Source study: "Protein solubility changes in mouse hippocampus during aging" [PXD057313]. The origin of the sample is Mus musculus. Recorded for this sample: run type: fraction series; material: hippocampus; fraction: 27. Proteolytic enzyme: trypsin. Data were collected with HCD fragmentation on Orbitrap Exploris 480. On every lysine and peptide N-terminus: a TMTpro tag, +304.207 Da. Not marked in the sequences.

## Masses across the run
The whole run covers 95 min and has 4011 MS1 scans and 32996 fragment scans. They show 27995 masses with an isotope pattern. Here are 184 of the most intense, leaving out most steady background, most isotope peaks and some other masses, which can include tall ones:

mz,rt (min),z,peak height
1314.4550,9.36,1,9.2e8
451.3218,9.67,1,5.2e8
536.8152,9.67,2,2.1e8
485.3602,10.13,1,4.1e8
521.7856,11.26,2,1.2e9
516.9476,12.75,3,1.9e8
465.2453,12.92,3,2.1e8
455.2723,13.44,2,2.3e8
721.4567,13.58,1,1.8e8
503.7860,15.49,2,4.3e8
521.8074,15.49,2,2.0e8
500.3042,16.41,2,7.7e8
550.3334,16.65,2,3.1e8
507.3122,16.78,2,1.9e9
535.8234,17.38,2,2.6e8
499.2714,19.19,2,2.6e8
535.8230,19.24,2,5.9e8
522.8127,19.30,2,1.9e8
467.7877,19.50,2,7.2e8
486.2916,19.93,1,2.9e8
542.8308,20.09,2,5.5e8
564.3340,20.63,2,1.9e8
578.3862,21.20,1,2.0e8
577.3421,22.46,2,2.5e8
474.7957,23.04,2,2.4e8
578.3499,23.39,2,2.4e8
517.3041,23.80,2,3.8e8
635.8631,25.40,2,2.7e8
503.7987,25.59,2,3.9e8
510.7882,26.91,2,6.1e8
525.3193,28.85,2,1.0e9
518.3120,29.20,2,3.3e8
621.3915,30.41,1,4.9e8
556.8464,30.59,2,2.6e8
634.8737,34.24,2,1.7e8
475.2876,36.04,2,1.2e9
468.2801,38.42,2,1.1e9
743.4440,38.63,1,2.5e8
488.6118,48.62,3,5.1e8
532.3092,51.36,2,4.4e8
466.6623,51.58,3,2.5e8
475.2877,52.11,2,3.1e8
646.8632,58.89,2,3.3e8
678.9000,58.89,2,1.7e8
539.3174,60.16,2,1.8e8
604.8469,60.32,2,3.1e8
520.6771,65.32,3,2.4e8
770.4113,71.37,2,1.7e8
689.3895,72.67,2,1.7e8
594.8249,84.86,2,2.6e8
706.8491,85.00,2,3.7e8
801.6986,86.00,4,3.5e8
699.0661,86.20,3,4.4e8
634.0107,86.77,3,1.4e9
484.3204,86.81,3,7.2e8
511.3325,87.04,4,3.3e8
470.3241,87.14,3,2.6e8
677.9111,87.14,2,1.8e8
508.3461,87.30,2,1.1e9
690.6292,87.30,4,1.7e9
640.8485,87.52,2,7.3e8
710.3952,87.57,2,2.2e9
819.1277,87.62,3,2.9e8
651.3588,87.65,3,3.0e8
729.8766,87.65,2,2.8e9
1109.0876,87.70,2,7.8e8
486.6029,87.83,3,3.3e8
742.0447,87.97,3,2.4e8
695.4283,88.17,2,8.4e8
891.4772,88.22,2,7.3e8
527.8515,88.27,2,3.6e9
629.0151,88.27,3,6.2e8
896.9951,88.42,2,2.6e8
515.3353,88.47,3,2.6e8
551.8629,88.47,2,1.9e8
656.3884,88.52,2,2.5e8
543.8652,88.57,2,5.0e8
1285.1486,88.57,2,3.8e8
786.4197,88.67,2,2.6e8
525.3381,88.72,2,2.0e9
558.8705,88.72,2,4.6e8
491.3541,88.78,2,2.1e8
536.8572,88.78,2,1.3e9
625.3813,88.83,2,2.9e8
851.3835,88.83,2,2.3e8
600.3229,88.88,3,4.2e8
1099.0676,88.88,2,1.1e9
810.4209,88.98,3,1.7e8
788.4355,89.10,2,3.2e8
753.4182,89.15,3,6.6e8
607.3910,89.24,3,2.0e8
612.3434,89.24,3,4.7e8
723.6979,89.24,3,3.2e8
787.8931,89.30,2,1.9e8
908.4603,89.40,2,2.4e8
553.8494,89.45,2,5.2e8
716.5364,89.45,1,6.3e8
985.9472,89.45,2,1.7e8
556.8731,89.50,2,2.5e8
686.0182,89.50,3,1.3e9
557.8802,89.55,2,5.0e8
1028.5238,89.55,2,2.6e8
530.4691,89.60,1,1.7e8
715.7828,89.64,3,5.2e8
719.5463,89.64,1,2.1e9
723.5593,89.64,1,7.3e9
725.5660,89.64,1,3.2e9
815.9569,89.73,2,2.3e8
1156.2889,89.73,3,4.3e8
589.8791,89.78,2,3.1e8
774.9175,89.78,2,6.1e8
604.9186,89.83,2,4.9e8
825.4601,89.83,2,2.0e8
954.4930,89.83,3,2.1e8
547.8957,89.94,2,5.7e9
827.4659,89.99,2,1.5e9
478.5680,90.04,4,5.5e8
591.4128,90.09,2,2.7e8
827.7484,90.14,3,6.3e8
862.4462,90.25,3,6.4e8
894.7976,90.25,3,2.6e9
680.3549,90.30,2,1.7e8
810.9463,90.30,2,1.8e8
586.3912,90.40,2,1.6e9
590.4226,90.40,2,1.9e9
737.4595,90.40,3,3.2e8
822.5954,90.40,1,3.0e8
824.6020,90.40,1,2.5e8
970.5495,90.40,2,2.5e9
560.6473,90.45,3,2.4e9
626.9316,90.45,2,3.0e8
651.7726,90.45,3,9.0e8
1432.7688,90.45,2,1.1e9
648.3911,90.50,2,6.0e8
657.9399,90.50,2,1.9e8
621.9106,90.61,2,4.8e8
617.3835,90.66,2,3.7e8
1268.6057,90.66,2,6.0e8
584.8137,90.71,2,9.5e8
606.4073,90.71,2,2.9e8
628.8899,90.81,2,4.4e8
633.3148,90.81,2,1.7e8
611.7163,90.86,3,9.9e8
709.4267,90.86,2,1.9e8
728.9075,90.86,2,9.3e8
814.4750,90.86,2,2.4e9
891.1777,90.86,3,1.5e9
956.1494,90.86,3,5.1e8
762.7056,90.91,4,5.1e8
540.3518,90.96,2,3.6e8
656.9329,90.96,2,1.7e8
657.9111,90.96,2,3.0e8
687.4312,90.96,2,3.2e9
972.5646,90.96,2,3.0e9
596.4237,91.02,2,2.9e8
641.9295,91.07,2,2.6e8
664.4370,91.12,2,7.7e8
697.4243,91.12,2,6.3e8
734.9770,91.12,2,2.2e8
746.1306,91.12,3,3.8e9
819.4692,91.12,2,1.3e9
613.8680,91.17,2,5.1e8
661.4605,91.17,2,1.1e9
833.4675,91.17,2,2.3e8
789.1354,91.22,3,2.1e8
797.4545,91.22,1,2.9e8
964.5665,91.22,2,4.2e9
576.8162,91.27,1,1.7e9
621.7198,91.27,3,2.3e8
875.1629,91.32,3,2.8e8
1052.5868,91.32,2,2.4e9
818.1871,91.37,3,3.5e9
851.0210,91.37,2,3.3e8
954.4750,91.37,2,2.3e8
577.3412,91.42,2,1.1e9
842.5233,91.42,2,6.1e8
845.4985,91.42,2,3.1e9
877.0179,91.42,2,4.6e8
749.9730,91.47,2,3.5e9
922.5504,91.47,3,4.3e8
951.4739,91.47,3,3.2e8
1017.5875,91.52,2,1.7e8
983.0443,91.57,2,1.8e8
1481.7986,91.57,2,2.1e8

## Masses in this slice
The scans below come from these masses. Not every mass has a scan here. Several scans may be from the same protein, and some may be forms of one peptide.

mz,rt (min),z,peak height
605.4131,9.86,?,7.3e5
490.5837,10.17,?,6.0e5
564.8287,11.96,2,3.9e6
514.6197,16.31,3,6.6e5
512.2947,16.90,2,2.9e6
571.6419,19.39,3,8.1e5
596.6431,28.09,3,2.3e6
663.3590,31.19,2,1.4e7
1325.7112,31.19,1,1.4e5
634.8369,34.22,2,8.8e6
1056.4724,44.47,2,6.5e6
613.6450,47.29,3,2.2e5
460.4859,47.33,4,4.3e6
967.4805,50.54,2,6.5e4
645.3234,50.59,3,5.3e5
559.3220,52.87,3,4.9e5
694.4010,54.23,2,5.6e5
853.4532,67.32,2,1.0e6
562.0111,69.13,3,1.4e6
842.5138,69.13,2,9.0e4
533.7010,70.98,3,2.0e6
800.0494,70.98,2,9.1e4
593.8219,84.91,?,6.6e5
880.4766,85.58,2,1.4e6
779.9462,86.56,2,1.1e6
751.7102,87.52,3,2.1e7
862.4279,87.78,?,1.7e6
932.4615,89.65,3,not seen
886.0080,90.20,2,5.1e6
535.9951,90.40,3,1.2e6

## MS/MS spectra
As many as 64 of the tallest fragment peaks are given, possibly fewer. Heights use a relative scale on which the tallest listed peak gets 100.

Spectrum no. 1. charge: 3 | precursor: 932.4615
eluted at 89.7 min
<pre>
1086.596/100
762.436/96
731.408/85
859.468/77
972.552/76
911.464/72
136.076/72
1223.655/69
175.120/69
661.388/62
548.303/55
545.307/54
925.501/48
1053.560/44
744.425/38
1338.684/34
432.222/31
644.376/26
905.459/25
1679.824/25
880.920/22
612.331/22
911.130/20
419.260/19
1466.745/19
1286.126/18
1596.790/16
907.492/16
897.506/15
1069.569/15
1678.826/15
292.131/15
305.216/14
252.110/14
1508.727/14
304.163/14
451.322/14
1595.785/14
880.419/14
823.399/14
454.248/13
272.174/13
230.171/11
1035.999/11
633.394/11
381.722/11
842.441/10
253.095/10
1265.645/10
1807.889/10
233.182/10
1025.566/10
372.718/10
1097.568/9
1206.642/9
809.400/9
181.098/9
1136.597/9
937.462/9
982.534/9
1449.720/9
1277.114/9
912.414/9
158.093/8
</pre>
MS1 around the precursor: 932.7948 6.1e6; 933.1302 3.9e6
ID: NELTYQM(+15.99)EQDHNLQSVLQER
Probability: 99%
Also possible: n/a
From: ATP-dependent RNA helicase A (Dhx9, O70133)
Fragment matches:
| m/z | ion |
|---|---|
| 175.120 | y1 |
| 304.163 | y2 |
| 432.222 | y3 |
| 545.307 | y4 |
| 644.376 | y5 |
| 731.408 | y6 |
| 859.468 | y7 |
| 972.552 | y8 |
| 1086.596 | y9 |
| 1223.655 | y10 |
| 612.331 | y10++ |
| 1338.684 | y11 |
| 1466.745 | y12 |
| 1595.785 | y13 |
| 419.260 | b1 |
| 548.303 | b2 |
| 661.388 | b3 |
| 762.436 | b4 |
| 925.501 | b5 |
| 1053.560 | b6 |
| 912.414 | b12++ |
| 158.093 | y1-NH3 |
| 842.441 | y7-NH3 |
| 1069.569 | y9-NH3 |
| 1449.720 | y12-NH3 |
| 1678.826 | y14-CH4SO |
| 744.425 | b4-H2O |
| 907.492 | b5-H2O |
| 1136.597 | b7-CH4SO |
| 1265.645 | b8-CH4SO |
| 1508.727 | b10-CH4SO |
| 633.394 | a3 |
| 897.506 | a5 |
| 1025.566 | a6 |
| 911.130 | p-CH4SO+++ |
| 252.110 | int HN |
| 253.095 | int DH |
| 292.131 | int YQ |
| 136.076 | Imm-Y |
| 305.216 | whole tag |
| 1596.790 | y13 M+1 |
| 1679.824 | y14-CH4SO M+1 |

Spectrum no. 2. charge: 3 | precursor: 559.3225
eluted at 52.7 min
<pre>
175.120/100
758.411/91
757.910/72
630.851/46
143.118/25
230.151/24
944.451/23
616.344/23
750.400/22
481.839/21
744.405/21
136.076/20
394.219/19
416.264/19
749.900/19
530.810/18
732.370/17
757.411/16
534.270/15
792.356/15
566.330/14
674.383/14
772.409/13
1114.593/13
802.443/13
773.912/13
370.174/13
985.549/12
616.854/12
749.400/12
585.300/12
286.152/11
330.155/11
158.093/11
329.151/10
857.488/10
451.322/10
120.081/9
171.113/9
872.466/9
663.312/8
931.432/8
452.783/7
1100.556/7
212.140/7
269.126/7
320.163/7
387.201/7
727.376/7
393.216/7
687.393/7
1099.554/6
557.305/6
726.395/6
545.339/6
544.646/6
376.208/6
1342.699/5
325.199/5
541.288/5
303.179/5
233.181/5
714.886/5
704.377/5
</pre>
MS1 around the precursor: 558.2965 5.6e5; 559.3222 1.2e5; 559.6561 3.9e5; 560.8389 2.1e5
ID: TREQLQAEIQR
Probability: 99%
Also possible: n/a
From: Janus kinase and microtubule-interacting protein 3 (Jakmip3, Q5DTN8)
Fragment matches:
| m/z | ion |
|---|---|
| 175.120 | y1 |
| 303.179 | y2 |
| 416.264 | y3 |
| 616.344 | y5 |
| 744.405 | y6 |
| 857.488 | y7 |
| 985.549 | y8 |
| 1114.593 | y9 |
| 530.810 | b6++ |
| 566.330 | b7++ |
| 630.851 | b8++ |
| 687.393 | b9++ |
| 158.093 | y1-NH3 |
| 286.152 | y2-NH3 |
| 726.395 | y6-H2O |
| 727.376 | y6-NH3 |
| 545.339 | b2-NH3 |
| 674.383 | b3-NH3 |
| 802.443 | b4-NH3 |

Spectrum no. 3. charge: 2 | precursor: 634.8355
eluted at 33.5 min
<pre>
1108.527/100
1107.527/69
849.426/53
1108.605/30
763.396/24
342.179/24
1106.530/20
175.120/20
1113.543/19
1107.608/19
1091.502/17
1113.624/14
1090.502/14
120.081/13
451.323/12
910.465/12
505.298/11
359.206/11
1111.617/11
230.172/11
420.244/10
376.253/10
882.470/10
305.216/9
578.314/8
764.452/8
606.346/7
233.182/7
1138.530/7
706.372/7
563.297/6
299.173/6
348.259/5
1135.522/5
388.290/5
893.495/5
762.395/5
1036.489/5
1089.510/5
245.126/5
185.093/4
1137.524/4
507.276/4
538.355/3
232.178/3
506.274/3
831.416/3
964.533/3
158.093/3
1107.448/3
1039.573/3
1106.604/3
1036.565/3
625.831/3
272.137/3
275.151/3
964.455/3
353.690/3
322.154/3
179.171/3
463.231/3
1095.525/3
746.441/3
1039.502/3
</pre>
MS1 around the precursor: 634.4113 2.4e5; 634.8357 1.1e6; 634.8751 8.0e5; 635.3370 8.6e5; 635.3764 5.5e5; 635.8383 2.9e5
ID: DSAQGFPSR
Probability: 99%
Also possible: n/a
From: Protein piccolo (Pclo, Q9QYX7)
Fragment matches:
| m/z | ion |
|---|---|
| 175.120 | y1 |
| 359.206 | y3 |
| 506.274 | y4 |
| 563.297 | y5 |
| 762.395 | y7 |
| 849.426 | y8 |
| 420.244 | b1 |
| 507.276 | b2 |
| 578.314 | b3 |
| 706.372 | b4 |
| 763.396 | b5 |
| 910.465 | b6 |
| 158.093 | y1-NH3 |
| 245.126 | y2-NH3 |
| 342.179 | y3-NH3 |
| 831.416 | y8-H2O |
| 882.470 | a6 |
| 625.831 | p-H2O++ |
| 120.081 | Imm-F |
| 305.216 | whole tag |

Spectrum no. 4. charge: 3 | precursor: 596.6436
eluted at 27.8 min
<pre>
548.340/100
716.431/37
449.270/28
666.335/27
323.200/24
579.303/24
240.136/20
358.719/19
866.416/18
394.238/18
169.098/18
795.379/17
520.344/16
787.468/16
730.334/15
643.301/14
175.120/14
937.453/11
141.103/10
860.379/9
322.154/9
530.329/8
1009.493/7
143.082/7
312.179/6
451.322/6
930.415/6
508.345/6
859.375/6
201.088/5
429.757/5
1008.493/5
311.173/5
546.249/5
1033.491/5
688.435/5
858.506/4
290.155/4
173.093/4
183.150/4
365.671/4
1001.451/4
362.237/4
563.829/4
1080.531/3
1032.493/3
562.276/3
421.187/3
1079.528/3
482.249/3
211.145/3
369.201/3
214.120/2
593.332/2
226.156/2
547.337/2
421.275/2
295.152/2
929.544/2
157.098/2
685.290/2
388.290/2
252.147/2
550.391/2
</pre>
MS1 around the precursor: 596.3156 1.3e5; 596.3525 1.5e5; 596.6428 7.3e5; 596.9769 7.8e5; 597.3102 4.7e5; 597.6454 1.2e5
ID: GSVPAAAAESPSM(+15.99)HR
Probability: 99%
Also possible: n/a
From: Protein piccolo (Pclo, Q9QYX7)
Fragment matches:
| m/z | ion |
|---|---|
| 175.120 | y1 |
| 312.179 | y2 |
| 546.249 | y4 |
| 643.301 | y5 |
| 322.154 | y5++ |
| 730.334 | y6 |
| 365.671 | y6++ |
| 859.375 | y7 |
| 930.415 | y8 |
| 1001.451 | y9 |
| 362.237 | b1 |
| 449.270 | b2 |
| 548.340 | b3 |
| 716.431 | b5 |
| 787.468 | b6 |
| 858.506 | b7 |
| 929.544 | b8 |
| 295.152 | y2-NH3 |
| 482.249 | y4-CH4SO |
| 579.303 | y5-CH4SO |
| 290.155 | y5-CH4SO++ |
| 666.335 | y6-CH4SO |
| 795.379 | y7-CH4SO |
| 421.187 | y7-H2O++ |
| 866.416 | y8-CH4SO |
| 937.453 | y9-CH4SO |
| 1008.493 | y10-CH4SO |
| 1079.528 | y11-CH4SO |
| 530.329 | b3-H2O |
| 421.275 | a2 |
| 520.344 | a3 |
| 688.435 | a5 |
| 141.103 | int PA-CO |
| 143.082 | int AA |
| 169.098 | int PA |
| 173.093 | int AE-CO |
| 201.088 | int AE |
| 214.120 | int AAA |
| 240.136 | int PAA |
| 311.173 | int PAAA |
| 1009.493 | y10-CH4SO M+1 |
| 1080.531 | y11-CH4SO M+1 |

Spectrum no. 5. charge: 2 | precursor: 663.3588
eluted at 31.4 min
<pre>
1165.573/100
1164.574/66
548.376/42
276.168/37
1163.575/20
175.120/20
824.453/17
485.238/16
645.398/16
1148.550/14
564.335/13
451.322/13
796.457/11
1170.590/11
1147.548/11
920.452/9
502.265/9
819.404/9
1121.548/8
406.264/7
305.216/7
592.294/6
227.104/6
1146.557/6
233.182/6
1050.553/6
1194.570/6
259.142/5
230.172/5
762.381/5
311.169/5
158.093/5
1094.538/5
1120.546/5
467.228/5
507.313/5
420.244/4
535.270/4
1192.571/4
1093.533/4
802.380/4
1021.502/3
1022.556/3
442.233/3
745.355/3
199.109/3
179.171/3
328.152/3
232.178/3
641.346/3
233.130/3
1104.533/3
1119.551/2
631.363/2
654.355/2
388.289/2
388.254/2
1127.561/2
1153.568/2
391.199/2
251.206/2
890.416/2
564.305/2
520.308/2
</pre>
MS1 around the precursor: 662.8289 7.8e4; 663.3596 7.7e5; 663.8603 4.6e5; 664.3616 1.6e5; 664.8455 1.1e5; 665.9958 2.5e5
ID: TTGPYPETR
Probability: 99%
Also possible: n/a
From: Protein piccolo (Pclo, Q9QYX7)
Fragment matches:
| m/z | ion |
|---|---|
| 175.120 | y1 |
| 276.168 | y2 |
| 502.265 | y4 |
| 762.381 | y6 |
| 819.404 | y7 |
| 920.452 | y8 |
| 406.264 | b1 |
| 507.313 | b2 |
| 564.335 | b3 |
| 824.453 | b5 |
| 1050.553 | b7 |
| 158.093 | y1-NH3 |
| 259.142 | y2-NH3 |
| 485.238 | y4-NH3 |
| 745.355 | y6-NH3 |
| 802.380 | y7-NH3 |
| 796.457 | a5 |
| 1022.556 | a7 |
| 654.355 | p-H2O++ |
| 328.152 | int PET |
| 305.216 | whole tag |

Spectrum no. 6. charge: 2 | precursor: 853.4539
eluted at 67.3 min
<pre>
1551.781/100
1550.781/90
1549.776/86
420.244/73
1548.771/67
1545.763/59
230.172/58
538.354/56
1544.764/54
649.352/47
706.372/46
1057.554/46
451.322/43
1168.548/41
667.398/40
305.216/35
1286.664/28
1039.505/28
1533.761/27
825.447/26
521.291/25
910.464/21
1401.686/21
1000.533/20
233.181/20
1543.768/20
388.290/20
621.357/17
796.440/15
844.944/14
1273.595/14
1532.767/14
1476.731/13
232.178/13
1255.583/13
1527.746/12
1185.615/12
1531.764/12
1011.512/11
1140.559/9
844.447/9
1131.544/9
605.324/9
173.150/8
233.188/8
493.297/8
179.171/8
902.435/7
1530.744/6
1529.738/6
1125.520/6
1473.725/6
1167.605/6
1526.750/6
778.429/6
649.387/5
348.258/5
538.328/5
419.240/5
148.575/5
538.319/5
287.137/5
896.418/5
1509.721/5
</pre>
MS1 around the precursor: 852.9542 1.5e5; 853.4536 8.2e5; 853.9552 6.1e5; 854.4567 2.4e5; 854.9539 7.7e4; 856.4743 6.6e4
ID: DTQGFGEESK
Probability: 99%
Also possible: n/a
From: Small integral membrane protein 7 (Smim7, Q5RKS2)
Fragment matches:
| m/z | ion |
|---|---|
| 451.322 | y1 |
| 538.354 | y2 |
| 667.398 | y3 |
| 796.440 | y4 |
| 1000.533 | y6 |
| 1057.554 | y7 |
| 1185.615 | y8 |
| 1286.664 | y9 |
| 420.244 | b1 |
| 521.291 | b2 |
| 649.352 | b3 |
| 706.372 | b4 |
| 910.464 | b6 |
| 1039.505 | b7 |
| 1168.548 | b8 |
| 1255.583 | b9 |
| 649.387 | y3-H2O |
| 778.429 | y4-H2O |
| 1167.605 | y8-H2O |
| 493.297 | a2 |
| 621.357 | a3 |
| 1011.512 | a7 |
| 1140.559 | a8 |
| 844.447 | p-H2O++ |
| 844.944 | p-NH3++ |
| 287.137 | int TQG |
| 305.216 | whole tag |

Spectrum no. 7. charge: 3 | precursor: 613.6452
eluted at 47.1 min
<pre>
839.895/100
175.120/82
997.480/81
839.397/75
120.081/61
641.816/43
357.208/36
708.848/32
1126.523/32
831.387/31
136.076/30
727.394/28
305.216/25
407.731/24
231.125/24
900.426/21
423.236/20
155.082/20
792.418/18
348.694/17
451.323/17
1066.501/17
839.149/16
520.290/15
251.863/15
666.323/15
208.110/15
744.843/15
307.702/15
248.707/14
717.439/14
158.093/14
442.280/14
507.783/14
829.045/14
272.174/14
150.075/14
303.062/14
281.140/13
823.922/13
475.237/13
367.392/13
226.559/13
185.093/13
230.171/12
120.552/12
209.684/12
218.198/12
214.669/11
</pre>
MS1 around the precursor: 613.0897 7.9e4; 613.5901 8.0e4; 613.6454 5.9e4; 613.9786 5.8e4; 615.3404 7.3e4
ID: HDREPSFNETFR
Probability: 99%
Also possible: n/a
From: Protein piccolo (Pclo, Q9QYX7)
Fragment matches:
| m/z | ion |
|---|---|
| 175.120 | y1 |
| 423.236 | y3 |
| 666.323 | y5 |
| 900.426 | y7 |
| 997.480 | y8 |
| 1126.523 | y9 |
| 641.816 | y10++ |
| 442.280 | b1 |
| 357.208 | b3++ |
| 708.848 | b9++ |
| 158.093 | y1-NH3 |
| 348.694 | b3-NH3++ |
| 120.081 | Imm-F |
| 305.216 | whole tag |

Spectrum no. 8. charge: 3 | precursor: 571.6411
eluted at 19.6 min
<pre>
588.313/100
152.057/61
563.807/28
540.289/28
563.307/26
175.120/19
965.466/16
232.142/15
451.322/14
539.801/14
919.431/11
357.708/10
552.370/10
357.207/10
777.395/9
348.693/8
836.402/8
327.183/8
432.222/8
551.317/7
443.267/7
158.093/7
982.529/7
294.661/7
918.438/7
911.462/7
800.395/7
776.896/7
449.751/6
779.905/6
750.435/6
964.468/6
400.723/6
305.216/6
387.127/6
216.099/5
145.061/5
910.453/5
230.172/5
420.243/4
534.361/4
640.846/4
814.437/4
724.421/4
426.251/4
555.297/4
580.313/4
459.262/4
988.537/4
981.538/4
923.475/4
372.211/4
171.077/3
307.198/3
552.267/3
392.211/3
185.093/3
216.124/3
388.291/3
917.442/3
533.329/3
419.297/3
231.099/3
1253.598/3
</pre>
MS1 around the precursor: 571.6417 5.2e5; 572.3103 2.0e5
ID: RHDSLPDPGTASR
Probability: 90%
Also possible: n/a
From: Ankyrin repeat and SAM domain-containing protein 1A (Anks1a, P59672)
Fragment matches:
| m/z | ion |
|---|---|
| 175.120 | y1 |
| 588.313 | y6 |
| 294.661 | y6++ |
| 800.395 | y8 |
| 357.207 | b3++ |
| 400.723 | b4++ |
| 563.307 | b7++ |
| 158.093 | y1-NH3 |
| 348.693 | b3-NH3++ |
| 392.211 | b4-NH3++ |
| 305.216 | whole tag |
| 563.807 | b7++ M+1 |

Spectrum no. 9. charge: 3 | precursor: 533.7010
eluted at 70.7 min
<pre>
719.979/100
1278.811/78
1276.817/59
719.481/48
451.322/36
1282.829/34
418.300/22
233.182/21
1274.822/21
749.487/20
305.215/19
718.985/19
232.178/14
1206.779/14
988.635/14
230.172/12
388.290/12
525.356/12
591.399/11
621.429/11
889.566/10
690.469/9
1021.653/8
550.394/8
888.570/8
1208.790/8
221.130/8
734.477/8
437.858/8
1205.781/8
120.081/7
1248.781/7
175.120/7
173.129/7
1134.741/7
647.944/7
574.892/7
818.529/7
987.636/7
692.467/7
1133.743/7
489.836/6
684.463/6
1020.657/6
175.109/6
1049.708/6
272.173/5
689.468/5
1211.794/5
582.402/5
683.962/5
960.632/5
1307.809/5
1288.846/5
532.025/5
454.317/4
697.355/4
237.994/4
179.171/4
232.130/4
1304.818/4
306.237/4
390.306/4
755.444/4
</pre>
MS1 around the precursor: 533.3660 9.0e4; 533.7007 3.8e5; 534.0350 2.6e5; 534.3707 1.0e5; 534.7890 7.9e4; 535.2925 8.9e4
ID: LKGAAVK
Probability: 99%
Also possible: n/a
From: Calcium/calmodulin-dependent protein kinase type II subunit alpha (Camk2a, P11798)
Fragment matches:
| m/z | ion |
|---|---|
| 451.322 | y1 |
| 550.394 | y2 |
| 621.429 | y3 |
| 692.467 | y4 |
| 749.487 | y5 |
| 591.399 | y6++ |
| 418.300 | b1 |
| 454.317 | b3++ |
| 489.836 | b4++ |
| 1049.708 | b5 |
| 525.356 | b5++ |
| 574.892 | b6++ |
| 390.306 | a1 |
| 305.215 | whole tag |

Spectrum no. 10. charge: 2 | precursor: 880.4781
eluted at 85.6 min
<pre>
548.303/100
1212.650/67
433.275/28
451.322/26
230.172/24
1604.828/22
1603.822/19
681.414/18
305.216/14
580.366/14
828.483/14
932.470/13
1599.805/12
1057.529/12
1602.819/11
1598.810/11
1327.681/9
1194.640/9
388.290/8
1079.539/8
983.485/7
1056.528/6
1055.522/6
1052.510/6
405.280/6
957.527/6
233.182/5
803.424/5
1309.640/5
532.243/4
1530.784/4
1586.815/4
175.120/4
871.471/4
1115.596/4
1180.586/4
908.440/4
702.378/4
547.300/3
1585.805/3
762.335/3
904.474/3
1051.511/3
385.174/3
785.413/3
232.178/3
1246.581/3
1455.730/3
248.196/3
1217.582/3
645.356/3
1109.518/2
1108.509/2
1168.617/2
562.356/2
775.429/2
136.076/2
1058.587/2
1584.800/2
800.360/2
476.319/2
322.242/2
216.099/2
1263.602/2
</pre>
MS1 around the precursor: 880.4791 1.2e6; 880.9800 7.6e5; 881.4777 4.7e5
ID: QDPGTEFTEK
Probability: 99%
Also possible: n/a
From: Cytochrome P450 2S1 (Cyp2s1, Q9DBX6)
Fragment matches:
| m/z | ion |
|---|---|
| 451.322 | y1 |
| 580.366 | y2 |
| 681.414 | y3 |
| 828.483 | y4 |
| 957.527 | y5 |
| 1115.596 | y7 |
| 1212.650 | y8 |
| 1327.681 | y9 |
| 433.275 | b1 |
| 548.303 | b2 |
| 645.356 | b3 |
| 702.378 | b4 |
| 803.424 | b5 |
| 932.470 | b6 |
| 1079.539 | b7 |
| 1180.586 | b8 |
| 1309.640 | b9 |
| 562.356 | y2-H2O |
| 1194.640 | y8-H2O |
| 785.413 | b5-H2O |
| 405.280 | a1 |
| 775.429 | a5 |
| 904.474 | a6 |
| 871.471 | p-H2O++ |
| 385.174 | int PGTE |
| 532.243 | int PGTEF |
| 305.216 | whole tag |

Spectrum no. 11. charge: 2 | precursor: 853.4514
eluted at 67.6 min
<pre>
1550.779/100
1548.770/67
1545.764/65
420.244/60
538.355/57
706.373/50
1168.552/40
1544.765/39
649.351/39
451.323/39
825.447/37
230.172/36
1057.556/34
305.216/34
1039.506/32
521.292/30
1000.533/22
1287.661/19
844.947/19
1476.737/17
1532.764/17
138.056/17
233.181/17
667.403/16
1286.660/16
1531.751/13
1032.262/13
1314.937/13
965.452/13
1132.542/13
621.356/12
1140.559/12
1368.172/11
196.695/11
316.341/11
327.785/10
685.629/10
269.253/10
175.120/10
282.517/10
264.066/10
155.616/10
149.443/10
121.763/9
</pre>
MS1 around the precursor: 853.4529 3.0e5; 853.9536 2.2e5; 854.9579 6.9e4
The same precursor as scan 6 and at about the same time. Shared peaks include that scan's b7, b8, y1, y2, y3, y6, y7 and y9.
ID: DTQGFGEESK
Probability: 99%
Also possible: n/a
From: Small integral membrane protein 7 (Smim7, Q5RKS2)
Fragment matches:
| m/z | ion |
|---|---|
| 451.323 | y1 |
| 538.355 | y2 |
| 667.403 | y3 |
| 1000.533 | y6 |
| 1057.556 | y7 |
| 1286.660 | y9 |
| 420.244 | b1 |
| 521.292 | b2 |
| 649.351 | b3 |
| 706.373 | b4 |
| 1039.506 | b7 |
| 1168.552 | b8 |
| 621.356 | a3 |
| 1140.559 | a8 |
| 844.947 | p-NH3++ |
| 305.216 | whole tag |
| 1287.661 | y9 M+1 |

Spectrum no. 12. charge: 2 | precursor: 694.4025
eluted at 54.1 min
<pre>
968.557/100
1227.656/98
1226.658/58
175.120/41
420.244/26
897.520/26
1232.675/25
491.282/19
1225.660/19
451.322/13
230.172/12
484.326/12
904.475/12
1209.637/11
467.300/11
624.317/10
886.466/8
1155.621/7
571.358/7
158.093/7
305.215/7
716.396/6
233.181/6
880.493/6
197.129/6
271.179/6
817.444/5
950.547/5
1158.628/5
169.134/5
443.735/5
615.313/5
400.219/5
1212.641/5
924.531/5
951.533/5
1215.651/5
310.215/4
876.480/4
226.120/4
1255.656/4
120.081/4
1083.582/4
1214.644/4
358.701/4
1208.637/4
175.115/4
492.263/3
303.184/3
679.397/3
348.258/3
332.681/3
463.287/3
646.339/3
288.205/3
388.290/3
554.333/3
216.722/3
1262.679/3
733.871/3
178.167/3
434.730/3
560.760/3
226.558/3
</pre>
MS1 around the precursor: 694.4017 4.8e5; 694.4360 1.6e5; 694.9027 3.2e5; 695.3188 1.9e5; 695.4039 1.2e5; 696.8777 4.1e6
ID: DAPQTSPVLR
Probability: 99%
Also possible: n/a
From: RIKEN cDNA 2900026A02 gene (2900026A02Rik, A0A1B0GR85)
Fragment matches:
| m/z | ion |
|---|---|
| 175.120 | y1 |
| 288.205 | y2 |
| 484.326 | y4 |
| 571.358 | y5 |
| 897.520 | y8 |
| 968.557 | y9 |
| 420.244 | b1 |
| 491.282 | b2 |
| 716.396 | b4 |
| 817.444 | b5 |
| 904.475 | b6 |
| 158.093 | y1-NH3 |
| 271.179 | y2-NH3 |
| 467.300 | y4-NH3 |
| 554.333 | y5-NH3 |
| 880.493 | y8-NH3 |
| 950.547 | y9-H2O |
| 951.533 | y9-NH3 |
| 886.466 | b6-H2O |
| 463.287 | a2 |
| 876.480 | a6 |
| 169.134 | int PV-CO |
| 197.129 | int PV |
| 226.120 | int PQ |
| 310.215 | int PVL |
| 305.215 | whole tag |

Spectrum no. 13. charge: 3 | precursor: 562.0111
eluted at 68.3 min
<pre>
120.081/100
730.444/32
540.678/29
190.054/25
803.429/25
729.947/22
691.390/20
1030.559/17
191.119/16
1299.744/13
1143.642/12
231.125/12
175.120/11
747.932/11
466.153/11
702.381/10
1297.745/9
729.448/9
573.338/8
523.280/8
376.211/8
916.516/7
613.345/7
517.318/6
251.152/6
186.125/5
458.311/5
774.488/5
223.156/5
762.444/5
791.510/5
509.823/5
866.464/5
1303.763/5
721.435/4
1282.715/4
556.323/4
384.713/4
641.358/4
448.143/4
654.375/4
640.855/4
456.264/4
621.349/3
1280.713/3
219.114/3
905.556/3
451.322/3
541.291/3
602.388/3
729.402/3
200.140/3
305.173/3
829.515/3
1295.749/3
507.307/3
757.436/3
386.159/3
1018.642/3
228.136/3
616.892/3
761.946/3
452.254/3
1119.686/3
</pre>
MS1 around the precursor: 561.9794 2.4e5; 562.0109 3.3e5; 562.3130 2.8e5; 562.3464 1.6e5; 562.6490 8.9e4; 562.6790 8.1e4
ID: M(+15.99)LTINPSKR
Probability: 90%
Also possible: n/a
From: Calcium/calmodulin-dependent protein kinase type II subunit alpha (Camk2a, P11798)
Fragment matches:
| m/z | ion |
|---|---|
| 175.120 | y1 |
| 791.510 | y4 |
| 905.556 | y5 |
| 1018.642 | y6 |
| 509.823 | y6++ |
| 1119.686 | y7 |
| 616.892 | y8++ |
| 452.254 | b1 |
| 774.488 | y4-NH3 |
| 602.388 | b3-CH4SO |
| 829.515 | b5-CH4SO |
| 540.678 | p-CH4SO+++ |

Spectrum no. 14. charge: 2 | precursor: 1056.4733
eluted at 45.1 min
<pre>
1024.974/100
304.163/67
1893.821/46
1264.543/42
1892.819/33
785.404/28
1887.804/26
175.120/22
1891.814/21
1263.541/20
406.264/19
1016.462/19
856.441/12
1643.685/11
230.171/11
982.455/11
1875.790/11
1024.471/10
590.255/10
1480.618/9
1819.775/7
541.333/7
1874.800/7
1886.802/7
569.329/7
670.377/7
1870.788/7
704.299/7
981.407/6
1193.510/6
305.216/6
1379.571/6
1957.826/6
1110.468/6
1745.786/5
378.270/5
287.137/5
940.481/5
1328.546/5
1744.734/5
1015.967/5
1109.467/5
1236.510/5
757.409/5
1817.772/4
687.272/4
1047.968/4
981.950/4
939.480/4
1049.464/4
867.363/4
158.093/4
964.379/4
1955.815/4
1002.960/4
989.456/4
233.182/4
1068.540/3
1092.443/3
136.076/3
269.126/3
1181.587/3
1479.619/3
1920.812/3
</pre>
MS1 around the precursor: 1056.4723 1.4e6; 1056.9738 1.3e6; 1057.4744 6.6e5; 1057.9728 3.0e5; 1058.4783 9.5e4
ID: TYTDAM(+15.99)QNYNGNDER
Probability: 99%
Also possible: n/a
From: Tetraspanin-7 (Tspan7, Q62283)
Fragment matches:
| m/z | ion |
|---|---|
| 175.120 | y1 |
| 304.163 | y2 |
| 590.255 | y5 |
| 704.299 | y6 |
| 867.363 | y7 |
| 981.407 | y8 |
| 1109.467 | y9 |
| 406.264 | b1 |
| 569.329 | b2 |
| 670.377 | b3 |
| 785.404 | b4 |
| 856.441 | b5 |
| 158.093 | y1-NH3 |
| 287.137 | y2-NH3 |
| 687.272 | y6-NH3 |
| 964.379 | y8-NH3 |
| 1092.443 | y9-NH3 |
| 1263.541 | y11-CH4SO |
| 1479.619 | y13-CH4SO |
| 939.480 | b6-CH4SO |
| 1181.587 | b8-CH4SO |
| 1920.812 | b14-NH3 |
| 378.270 | a1 |
| 541.333 | a2 |
| 757.409 | a4 |
| 1024.471 | p-CH4SO++ |
| 1047.968 | p-NH3++ |
| 136.076 | Imm-Y |
| 305.216 | whole tag |
| 940.481 | b6-CH4SO M+1 |
| 1110.468 | y9 M+1 |

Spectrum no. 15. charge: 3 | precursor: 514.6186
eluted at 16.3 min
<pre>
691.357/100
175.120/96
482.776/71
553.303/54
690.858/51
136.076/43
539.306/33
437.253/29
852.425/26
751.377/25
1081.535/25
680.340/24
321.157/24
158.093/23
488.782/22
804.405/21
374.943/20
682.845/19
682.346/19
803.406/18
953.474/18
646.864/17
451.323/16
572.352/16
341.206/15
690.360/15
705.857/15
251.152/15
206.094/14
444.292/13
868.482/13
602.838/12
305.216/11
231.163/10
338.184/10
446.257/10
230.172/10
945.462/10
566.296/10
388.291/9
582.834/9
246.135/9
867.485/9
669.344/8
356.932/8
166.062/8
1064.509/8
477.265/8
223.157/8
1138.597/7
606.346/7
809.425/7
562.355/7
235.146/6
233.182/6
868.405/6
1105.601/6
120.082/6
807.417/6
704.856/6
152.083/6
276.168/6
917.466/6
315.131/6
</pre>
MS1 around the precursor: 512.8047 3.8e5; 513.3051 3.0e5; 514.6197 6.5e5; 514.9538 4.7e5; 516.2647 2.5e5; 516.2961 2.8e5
ID: RQTTANEVYR
Probability: 99%
Also possible: n/a
From: Protein piccolo (Pclo, Q9QYX7)
Fragment matches:
| m/z | ion |
|---|---|
| 175.120 | y1 |
| 338.184 | y2 |
| 437.253 | y3 |
| 566.296 | y4 |
| 680.340 | y5 |
| 751.377 | y6 |
| 852.425 | y7 |
| 953.474 | y8 |
| 1081.535 | y9 |
| 231.163 | b1++ |
| 488.782 | b6++ |
| 1105.601 | b7 |
| 553.303 | b7++ |
| 602.838 | b8++ |
| 158.093 | y1-NH3 |
| 321.157 | y2-NH3 |
| 1064.509 | y9-NH3 |
| 572.352 | b2-NH3 |
| 315.131 | int ANE |
| 136.076 | Imm-Y |
| 305.216 | whole tag |

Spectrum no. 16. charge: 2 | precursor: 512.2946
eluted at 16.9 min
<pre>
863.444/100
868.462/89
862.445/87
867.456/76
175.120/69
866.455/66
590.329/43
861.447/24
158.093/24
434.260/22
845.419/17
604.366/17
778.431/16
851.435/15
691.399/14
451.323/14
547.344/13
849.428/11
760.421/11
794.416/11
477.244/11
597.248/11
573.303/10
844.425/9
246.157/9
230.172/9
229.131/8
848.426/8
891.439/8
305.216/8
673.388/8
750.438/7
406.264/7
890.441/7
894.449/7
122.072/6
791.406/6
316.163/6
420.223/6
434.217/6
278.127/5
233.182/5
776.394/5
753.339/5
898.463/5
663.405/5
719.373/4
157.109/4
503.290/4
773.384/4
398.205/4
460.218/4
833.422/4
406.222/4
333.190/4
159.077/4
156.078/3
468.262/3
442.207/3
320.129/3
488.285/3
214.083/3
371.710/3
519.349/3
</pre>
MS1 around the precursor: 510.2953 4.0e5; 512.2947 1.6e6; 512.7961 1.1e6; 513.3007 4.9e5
ID: ELGSSAR
Probability: 99%
Also possible: n/a
From: DDB1- and CUL4-associated factor 8 (Dcaf8, Q8N7N5)
Fragment matches:
| m/z | ion |
|---|---|
| 175.120 | y1 |
| 246.157 | y2 |
| 333.190 | y3 |
| 420.223 | y4 |
| 477.244 | y5 |
| 590.329 | y6 |
| 434.260 | b1 |
| 547.344 | b2 |
| 604.366 | b3 |
| 691.399 | b4 |
| 778.431 | b5 |
| 157.109 | y1-H2O |
| 158.093 | y1-NH3 |
| 229.131 | y2-NH3 |
| 316.163 | y3-NH3 |
| 460.218 | y5-NH3 |
| 573.303 | y6-NH3 |
| 673.388 | b4-H2O |
| 760.421 | b5-H2O |
| 406.264 | a1 |
| 519.349 | a2 |
| 663.405 | a4 |
| 750.438 | a5 |
| 503.290 | p-H2O++ |
| 305.216 | whole tag |

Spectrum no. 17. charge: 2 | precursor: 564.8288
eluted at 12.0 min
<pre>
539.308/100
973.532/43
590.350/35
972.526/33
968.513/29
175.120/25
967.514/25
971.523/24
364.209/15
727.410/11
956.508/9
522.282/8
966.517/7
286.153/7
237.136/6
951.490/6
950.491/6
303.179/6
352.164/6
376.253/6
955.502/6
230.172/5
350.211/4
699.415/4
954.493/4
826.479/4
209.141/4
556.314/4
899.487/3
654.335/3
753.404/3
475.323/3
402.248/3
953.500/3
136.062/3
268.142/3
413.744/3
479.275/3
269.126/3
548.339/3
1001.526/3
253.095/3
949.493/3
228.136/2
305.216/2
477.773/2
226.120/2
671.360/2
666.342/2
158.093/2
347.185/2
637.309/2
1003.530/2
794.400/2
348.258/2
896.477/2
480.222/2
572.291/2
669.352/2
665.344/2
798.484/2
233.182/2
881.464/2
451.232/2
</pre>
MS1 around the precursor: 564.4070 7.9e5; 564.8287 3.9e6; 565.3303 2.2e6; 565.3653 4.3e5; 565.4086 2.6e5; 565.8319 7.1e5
ID: AVDHVQR
Probability: 99%
Also possible: n/a
From: Tetraspanin-7 (Tspan7, Q62283)
Fragment matches:
| m/z | ion |
|---|---|
| 175.120 | y1 |
| 303.179 | y2 |
| 402.248 | y3 |
| 539.308 | y4 |
| 654.335 | y5 |
| 753.404 | y6 |
| 376.253 | b1 |
| 475.323 | b2 |
| 590.350 | b3 |
| 727.410 | b4 |
| 364.209 | b4++ |
| 826.479 | b5 |
| 413.744 | b5++ |
| 477.773 | b6++ |
| 158.093 | y1-NH3 |
| 286.153 | y2-NH3 |
| 522.282 | y4-NH3 |
| 637.309 | y5-NH3 |
| 348.258 | a1 |
| 699.415 | a4 |
| 798.484 | a5 |
| 556.314 | p-NH3++ |
| 209.141 | int HV-CO |
| 228.136 | int VQ |
| 237.136 | int HV |
| 253.095 | int DH |
| 352.164 | int VDH |
| 451.232 | int VDHV |
| 480.222 | int DHVQ |
| 305.216 | whole tag |

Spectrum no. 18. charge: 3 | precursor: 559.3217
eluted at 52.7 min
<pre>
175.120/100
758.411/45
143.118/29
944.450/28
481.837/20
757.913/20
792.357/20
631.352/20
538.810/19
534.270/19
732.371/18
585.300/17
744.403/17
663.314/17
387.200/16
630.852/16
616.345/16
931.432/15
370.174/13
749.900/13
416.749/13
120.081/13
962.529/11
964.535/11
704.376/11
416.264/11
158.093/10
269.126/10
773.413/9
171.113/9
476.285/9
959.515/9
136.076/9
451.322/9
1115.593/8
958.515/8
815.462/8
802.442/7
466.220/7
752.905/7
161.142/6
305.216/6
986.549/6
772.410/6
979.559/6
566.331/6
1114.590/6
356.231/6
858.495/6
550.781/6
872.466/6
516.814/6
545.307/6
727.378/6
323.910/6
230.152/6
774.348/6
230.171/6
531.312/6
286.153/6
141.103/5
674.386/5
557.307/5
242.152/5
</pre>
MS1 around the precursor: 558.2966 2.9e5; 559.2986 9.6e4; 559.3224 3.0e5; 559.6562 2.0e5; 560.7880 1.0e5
Same precursor as scan 2 and at about the same time. Shared peaks include scan 2's b7++, b8++, y1, y3, y5, y6 and y9.
ID: TREQLQAEIQR
Probability: 99%
Also possible: n/a
From: Janus kinase and microtubule-interacting protein 3 (Jakmip3, Q5DTN8)
Fragment matches:
| m/z | ion |
|---|---|
| 175.120 | y1 |
| 416.264 | y3 |
| 545.307 | y4 |
| 616.345 | y5 |
| 744.403 | y6 |
| 1114.590 | y9 |
| 566.331 | b7++ |
| 630.852 | b8++ |
| 158.093 | y1-NH3 |
| 286.153 | y2-NH3 |
| 727.378 | y6-NH3 |
| 674.386 | b3-NH3 |
| 802.442 | b4-NH3 |
| 305.216 | whole tag |
| 631.352 | b8++ M+1 |
| 1115.593 | y9 M+1 |

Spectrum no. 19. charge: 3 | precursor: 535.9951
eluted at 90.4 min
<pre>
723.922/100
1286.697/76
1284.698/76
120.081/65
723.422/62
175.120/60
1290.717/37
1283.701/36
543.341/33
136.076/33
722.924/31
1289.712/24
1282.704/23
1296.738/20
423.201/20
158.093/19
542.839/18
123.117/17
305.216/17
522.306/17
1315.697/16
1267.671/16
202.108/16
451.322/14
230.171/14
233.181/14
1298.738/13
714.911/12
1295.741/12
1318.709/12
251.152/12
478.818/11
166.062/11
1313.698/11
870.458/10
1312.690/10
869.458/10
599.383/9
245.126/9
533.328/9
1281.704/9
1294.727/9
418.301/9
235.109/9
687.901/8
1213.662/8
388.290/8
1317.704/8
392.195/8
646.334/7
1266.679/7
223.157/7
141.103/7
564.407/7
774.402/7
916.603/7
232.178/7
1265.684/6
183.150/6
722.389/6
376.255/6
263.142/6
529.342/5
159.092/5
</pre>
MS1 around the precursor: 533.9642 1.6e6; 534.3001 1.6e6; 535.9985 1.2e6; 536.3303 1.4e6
ID: KFAELFSR
Probability: 99%
Also possible: n/a
From: Signal-induced proliferation-associated 1-like protein 3 (Sipa1l3, G3X9J0)
Fragment matches:
| m/z | ion |
|---|---|
| 175.120 | y1 |
| 522.306 | y4 |
| 722.389 | y6 |
| 869.458 | y7 |
| 542.839 | b4++ |
| 599.383 | b5++ |
| 158.093 | y1-NH3 |
| 245.126 | y2-NH3 |
| 392.195 | y3-NH3 |
| 120.081 | Imm-F |
| 305.216 | whole tag |
| 870.458 | y7 M+1 |

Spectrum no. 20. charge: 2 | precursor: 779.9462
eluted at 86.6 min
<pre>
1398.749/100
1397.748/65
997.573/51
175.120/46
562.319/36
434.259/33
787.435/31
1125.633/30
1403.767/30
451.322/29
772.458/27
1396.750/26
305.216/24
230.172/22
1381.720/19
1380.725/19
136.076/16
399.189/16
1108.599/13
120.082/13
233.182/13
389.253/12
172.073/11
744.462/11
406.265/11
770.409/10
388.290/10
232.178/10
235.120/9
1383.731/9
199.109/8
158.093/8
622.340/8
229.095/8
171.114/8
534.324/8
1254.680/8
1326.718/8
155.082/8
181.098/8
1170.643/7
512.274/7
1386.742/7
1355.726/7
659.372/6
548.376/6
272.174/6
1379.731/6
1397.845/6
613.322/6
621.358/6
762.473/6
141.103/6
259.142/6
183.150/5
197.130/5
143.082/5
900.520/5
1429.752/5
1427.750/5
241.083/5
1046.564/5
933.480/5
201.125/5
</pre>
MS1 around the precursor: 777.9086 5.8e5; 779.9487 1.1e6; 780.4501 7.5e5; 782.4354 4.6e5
ID: EQPLPTAEITR
Probability: 99%
Also possible: n/a
From: Zinc finger protein 777 (Zfp777, B9EKF4)
Fragment matches:
| m/z | ion |
|---|---|
| 175.120 | y1 |
| 389.253 | y3 |
| 787.435 | y7 |
| 900.520 | y8 |
| 997.573 | y9 |
| 1125.633 | y10 |
| 434.259 | b1 |
| 562.319 | b2 |
| 659.372 | b3 |
| 772.458 | b4 |
| 1170.643 | b8 |
| 158.093 | y1-NH3 |
| 259.142 | y2-NH3 |
| 770.409 | y7-NH3 |
| 1108.599 | y10-NH3 |
| 406.265 | a1 |
| 534.324 | a2 |
| 744.462 | a4 |
| 399.189 | int PTAE |
| 512.274 | int PTAEI |
| 613.322 | int PTAEIT |
| 305.216 | whole tag |

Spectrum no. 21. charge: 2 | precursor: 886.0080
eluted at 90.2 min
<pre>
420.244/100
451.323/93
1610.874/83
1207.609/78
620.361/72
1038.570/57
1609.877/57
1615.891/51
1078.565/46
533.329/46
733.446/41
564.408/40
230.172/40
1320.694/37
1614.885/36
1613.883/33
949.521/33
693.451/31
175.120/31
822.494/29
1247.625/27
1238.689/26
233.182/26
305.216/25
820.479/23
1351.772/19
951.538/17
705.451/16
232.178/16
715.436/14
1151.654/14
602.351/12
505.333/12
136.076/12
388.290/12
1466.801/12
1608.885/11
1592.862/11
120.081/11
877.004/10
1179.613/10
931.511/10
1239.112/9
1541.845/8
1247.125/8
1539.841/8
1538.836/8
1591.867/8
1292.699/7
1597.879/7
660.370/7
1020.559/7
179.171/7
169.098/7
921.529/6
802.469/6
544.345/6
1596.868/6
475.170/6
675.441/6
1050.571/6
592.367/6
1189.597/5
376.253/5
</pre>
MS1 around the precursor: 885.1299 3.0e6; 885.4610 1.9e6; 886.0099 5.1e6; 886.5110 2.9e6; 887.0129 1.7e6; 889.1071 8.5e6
ID: DISISEEEIK
Probability: 99%
Also possible: n/a
From: Protein piccolo (Pclo, Q9QYX7)
Fragment matches:
| m/z | ion |
|---|---|
| 451.323 | y1 |
| 564.408 | y2 |
| 693.451 | y3 |
| 822.494 | y4 |
| 951.538 | y5 |
| 1038.570 | y6 |
| 1151.654 | y7 |
| 1238.689 | y8 |
| 1351.772 | y9 |
| 420.244 | b1 |
| 533.329 | b2 |
| 620.361 | b3 |
| 733.446 | b4 |
| 820.479 | b5 |
| 949.521 | b6 |
| 1078.565 | b7 |
| 1207.609 | b8 |
| 1320.694 | b9 |
| 675.441 | y3-H2O |
| 1020.559 | y6-H2O |
| 602.351 | b3-H2O |
| 715.436 | b4-H2O |
| 802.469 | b5-H2O |
| 931.511 | b6-H2O |
| 1189.597 | b8-H2O |
| 505.333 | a2 |
| 592.367 | a3 |
| 705.451 | a4 |
| 921.529 | a6 |
| 1050.571 | a7 |
| 1179.613 | a8 |
| 1292.699 | a9 |
| 877.004 | p-H2O++ |
| 475.170 | int SEEE |
| 305.216 | whole tag |

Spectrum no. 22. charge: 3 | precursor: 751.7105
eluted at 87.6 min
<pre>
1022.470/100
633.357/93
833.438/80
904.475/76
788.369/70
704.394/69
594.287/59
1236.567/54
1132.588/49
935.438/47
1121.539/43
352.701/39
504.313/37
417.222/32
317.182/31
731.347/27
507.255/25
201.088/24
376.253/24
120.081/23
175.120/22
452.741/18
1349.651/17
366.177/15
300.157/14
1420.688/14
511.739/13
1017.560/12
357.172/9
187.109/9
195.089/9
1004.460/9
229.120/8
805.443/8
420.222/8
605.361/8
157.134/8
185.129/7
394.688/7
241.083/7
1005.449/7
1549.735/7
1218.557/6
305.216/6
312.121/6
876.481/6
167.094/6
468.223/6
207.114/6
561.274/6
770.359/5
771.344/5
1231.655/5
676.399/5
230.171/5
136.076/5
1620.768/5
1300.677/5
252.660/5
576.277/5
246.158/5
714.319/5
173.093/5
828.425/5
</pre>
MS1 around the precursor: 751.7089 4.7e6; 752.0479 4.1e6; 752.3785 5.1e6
ID: AQEAEALDVSFGHSSSSAR
Probability: 99%
Also possible: n/a
From: Protein piccolo (Pclo, Q9QYX7)
Fragment matches:
| m/z | ion |
|---|---|
| 175.120 | y1 |
| 246.158 | y2 |
| 420.222 | y4 |
| 507.255 | y5 |
| 594.287 | y6 |
| 731.347 | y7 |
| 366.177 | y7++ |
| 788.369 | y8 |
| 394.688 | y8++ |
| 935.438 | y9 |
| 468.223 | y9++ |
| 1022.470 | y10 |
| 511.739 | y10++ |
| 1121.539 | y11 |
| 561.274 | y11++ |
| 1236.567 | y12 |
| 1349.651 | y13 |
| 1420.688 | y14 |
| 1549.735 | y15 |
| 1620.768 | y16 |
| 376.253 | b1 |
| 504.313 | b2 |
| 633.357 | b3 |
| 704.394 | b4 |
| 833.438 | b5 |
| 904.475 | b6 |
| 1017.560 | b7 |
| 1132.588 | b8 |
| 1231.655 | b9 |
| 576.277 | y6-H2O |
| 714.319 | y7-NH3 |
| 357.172 | y7-H2O++ |
| 770.359 | y8-H2O |
| 771.344 | y8-NH3 |
| 1004.460 | y10-H2O |
| 1005.449 | y10-NH3 |
| 1218.557 | y12-H2O |
| 1300.677 | b10-H2O |
| 605.361 | a3 |
| 676.399 | a4 |
| 805.443 | a5 |
| 876.481 | a6 |
| 157.134 | int AL-CO |
| 167.094 | int GH-CO |
| 173.093 | int EA-CO |
| 185.129 | int AL |
| 187.109 | int VS |
| 195.089 | int GH |
| 201.088 | int EA |
| 229.120 | int LD |
| 300.157 | int ALD |
| 120.081 | Imm-F |
| 305.216 | whole tag |

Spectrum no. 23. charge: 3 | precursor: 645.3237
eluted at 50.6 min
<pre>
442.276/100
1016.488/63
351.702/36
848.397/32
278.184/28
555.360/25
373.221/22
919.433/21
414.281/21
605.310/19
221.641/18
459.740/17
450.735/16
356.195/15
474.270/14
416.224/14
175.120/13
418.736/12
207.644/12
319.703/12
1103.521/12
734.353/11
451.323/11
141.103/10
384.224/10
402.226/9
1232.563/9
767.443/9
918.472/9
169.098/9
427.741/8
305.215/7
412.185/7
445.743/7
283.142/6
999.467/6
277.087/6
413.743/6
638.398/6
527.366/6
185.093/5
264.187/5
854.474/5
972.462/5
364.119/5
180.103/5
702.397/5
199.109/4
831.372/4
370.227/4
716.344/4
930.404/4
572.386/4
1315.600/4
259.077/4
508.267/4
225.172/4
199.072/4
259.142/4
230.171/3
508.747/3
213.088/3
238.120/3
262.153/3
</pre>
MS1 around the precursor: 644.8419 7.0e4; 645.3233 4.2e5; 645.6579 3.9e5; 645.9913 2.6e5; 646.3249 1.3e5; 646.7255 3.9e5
ID: HLM(+15.99)ESPANEMTPTR
Probability: 99%
Also possible: n/a
From: Cytosol aminopeptidase (Lap3, Q9CPY7)
Fragment matches:
| m/z | ion |
|---|---|
| 175.120 | y1 |
| 373.221 | y3 |
| 474.270 | y4 |
| 605.310 | y5 |
| 734.353 | y6 |
| 848.397 | y7 |
| 919.433 | y8 |
| 1016.488 | y9 |
| 508.747 | y9++ |
| 1103.521 | y10 |
| 1232.563 | y11 |
| 442.276 | b1 |
| 221.641 | b1++ |
| 555.360 | b2 |
| 278.184 | b2++ |
| 702.397 | b3 |
| 351.702 | b3++ |
| 416.224 | b4++ |
| 918.472 | b5 |
| 459.740 | b5++ |
| 508.267 | b6++ |
| 259.142 | y2-NH3 |
| 356.195 | y3-NH3 |
| 716.344 | y6-H2O |
| 831.372 | y7-NH3 |
| 999.467 | y9-NH3 |
| 1315.600 | y12-CH4SO |
| 638.398 | b3-CH4SO |
| 767.443 | b4-CH4SO |
| 854.474 | b5-CH4SO |
| 450.735 | b5-H2O++ |
| 414.281 | a1 |
| 527.366 | a2 |
| 141.103 | int PA-CO |
| 169.098 | int PA |
| 185.093 | int SP |
| 199.109 | int TP |
| 259.077 | int M(+15.99)E-H2O |
| 277.087 | int M(+15.99)E |
| 283.142 | int PAN |
| 364.119 | int M(+15.99)ES |
| 412.185 | int PANE |
| 305.215 | whole tag |

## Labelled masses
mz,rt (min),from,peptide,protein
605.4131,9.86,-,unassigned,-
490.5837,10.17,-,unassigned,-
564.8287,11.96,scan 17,AVDHVQR,Tspan7
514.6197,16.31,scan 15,RQTTANEVYR,Pclo
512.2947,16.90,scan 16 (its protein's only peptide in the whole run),ELGSSAR,Dcaf8 (rests on one peptide)
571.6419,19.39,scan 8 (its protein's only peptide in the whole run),RHDSLPDPGTASR,Anks1a (rests on one peptide)
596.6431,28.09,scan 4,GSVPAAAAESPSM(+15.99)HR,Pclo
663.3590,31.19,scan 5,TTGPYPETR,Pclo
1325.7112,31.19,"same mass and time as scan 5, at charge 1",TTGPYPETR,Pclo
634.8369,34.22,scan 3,DSAQGFPSR,Pclo
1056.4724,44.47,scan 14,TYTDAM(+15.99)QNYNGNDER,Tspan7
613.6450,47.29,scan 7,HDREPSFNETFR,Pclo
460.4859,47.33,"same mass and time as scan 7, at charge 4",HDREPSFNETFR,Pclo
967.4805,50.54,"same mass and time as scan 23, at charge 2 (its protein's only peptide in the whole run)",HLM(+15.99)ESPANEMTPTR,Lap3 (rests on one peptide)
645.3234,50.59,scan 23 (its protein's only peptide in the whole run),HLM(+15.99)ESPANEMTPTR,Lap3 (rests on one peptide)
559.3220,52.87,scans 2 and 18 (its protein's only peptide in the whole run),TREQLQAEIQR,Jakmip3 (rests on one peptide)
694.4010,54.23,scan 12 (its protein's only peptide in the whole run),DAPQTSPVLR,RIKEN cDNA 2900026A02 gene (A0A1B0GR85) (rests on one peptide)
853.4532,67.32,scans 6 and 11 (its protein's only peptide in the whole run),DTQGFGEESK,Smim7 (rests on one peptide)
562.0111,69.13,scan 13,M(+15.99)LTINPSKR,Camk2a
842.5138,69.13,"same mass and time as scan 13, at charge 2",M(+15.99)LTINPSKR,Camk2a
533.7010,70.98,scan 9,LKGAAVK,Camk2a
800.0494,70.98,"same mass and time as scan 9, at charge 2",LKGAAVK,Camk2a
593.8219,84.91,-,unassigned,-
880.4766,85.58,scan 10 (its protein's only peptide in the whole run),QDPGTEFTEK,Cyp2s1 (rests on one peptide)
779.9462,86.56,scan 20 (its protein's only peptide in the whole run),EQPLPTAEITR,Zfp777 (rests on one peptide)
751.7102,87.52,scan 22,AQEAEALDVSFGHSSSSAR,Pclo
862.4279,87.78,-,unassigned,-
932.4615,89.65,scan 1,NELTYQM(+15.99)EQDHNLQSVLQER,Dhx9
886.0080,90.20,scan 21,DISISEEEIK,Pclo
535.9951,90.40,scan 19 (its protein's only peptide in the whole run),KFAELFSR,Sipa1l3 (rests on one peptide)

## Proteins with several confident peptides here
- Scans 3, 4, 5, 7, 15, 21 and 22: 7 peptides of Protein piccolo (Pclo, Q9QYX7). These scans cover residues 66-80, 1396-1405, 1417-1425, 2684-2693, 2971-2979, 4246-4264 and 5000-5011 of its 5068 residues.
- Scans 9 and 13: 2 peptides of Calcium/calmodulin-dependent protein kinase type II subunit alpha (Camk2a, P11798). These scans cover residues 147-153 and 251-259 of its 478 residues.
- Scans 14 and 17: 2 peptides of Tetraspanin-7 (Tspan7, Q62283). These scans cover residues 123-137 and 140-146 of its 249 residues.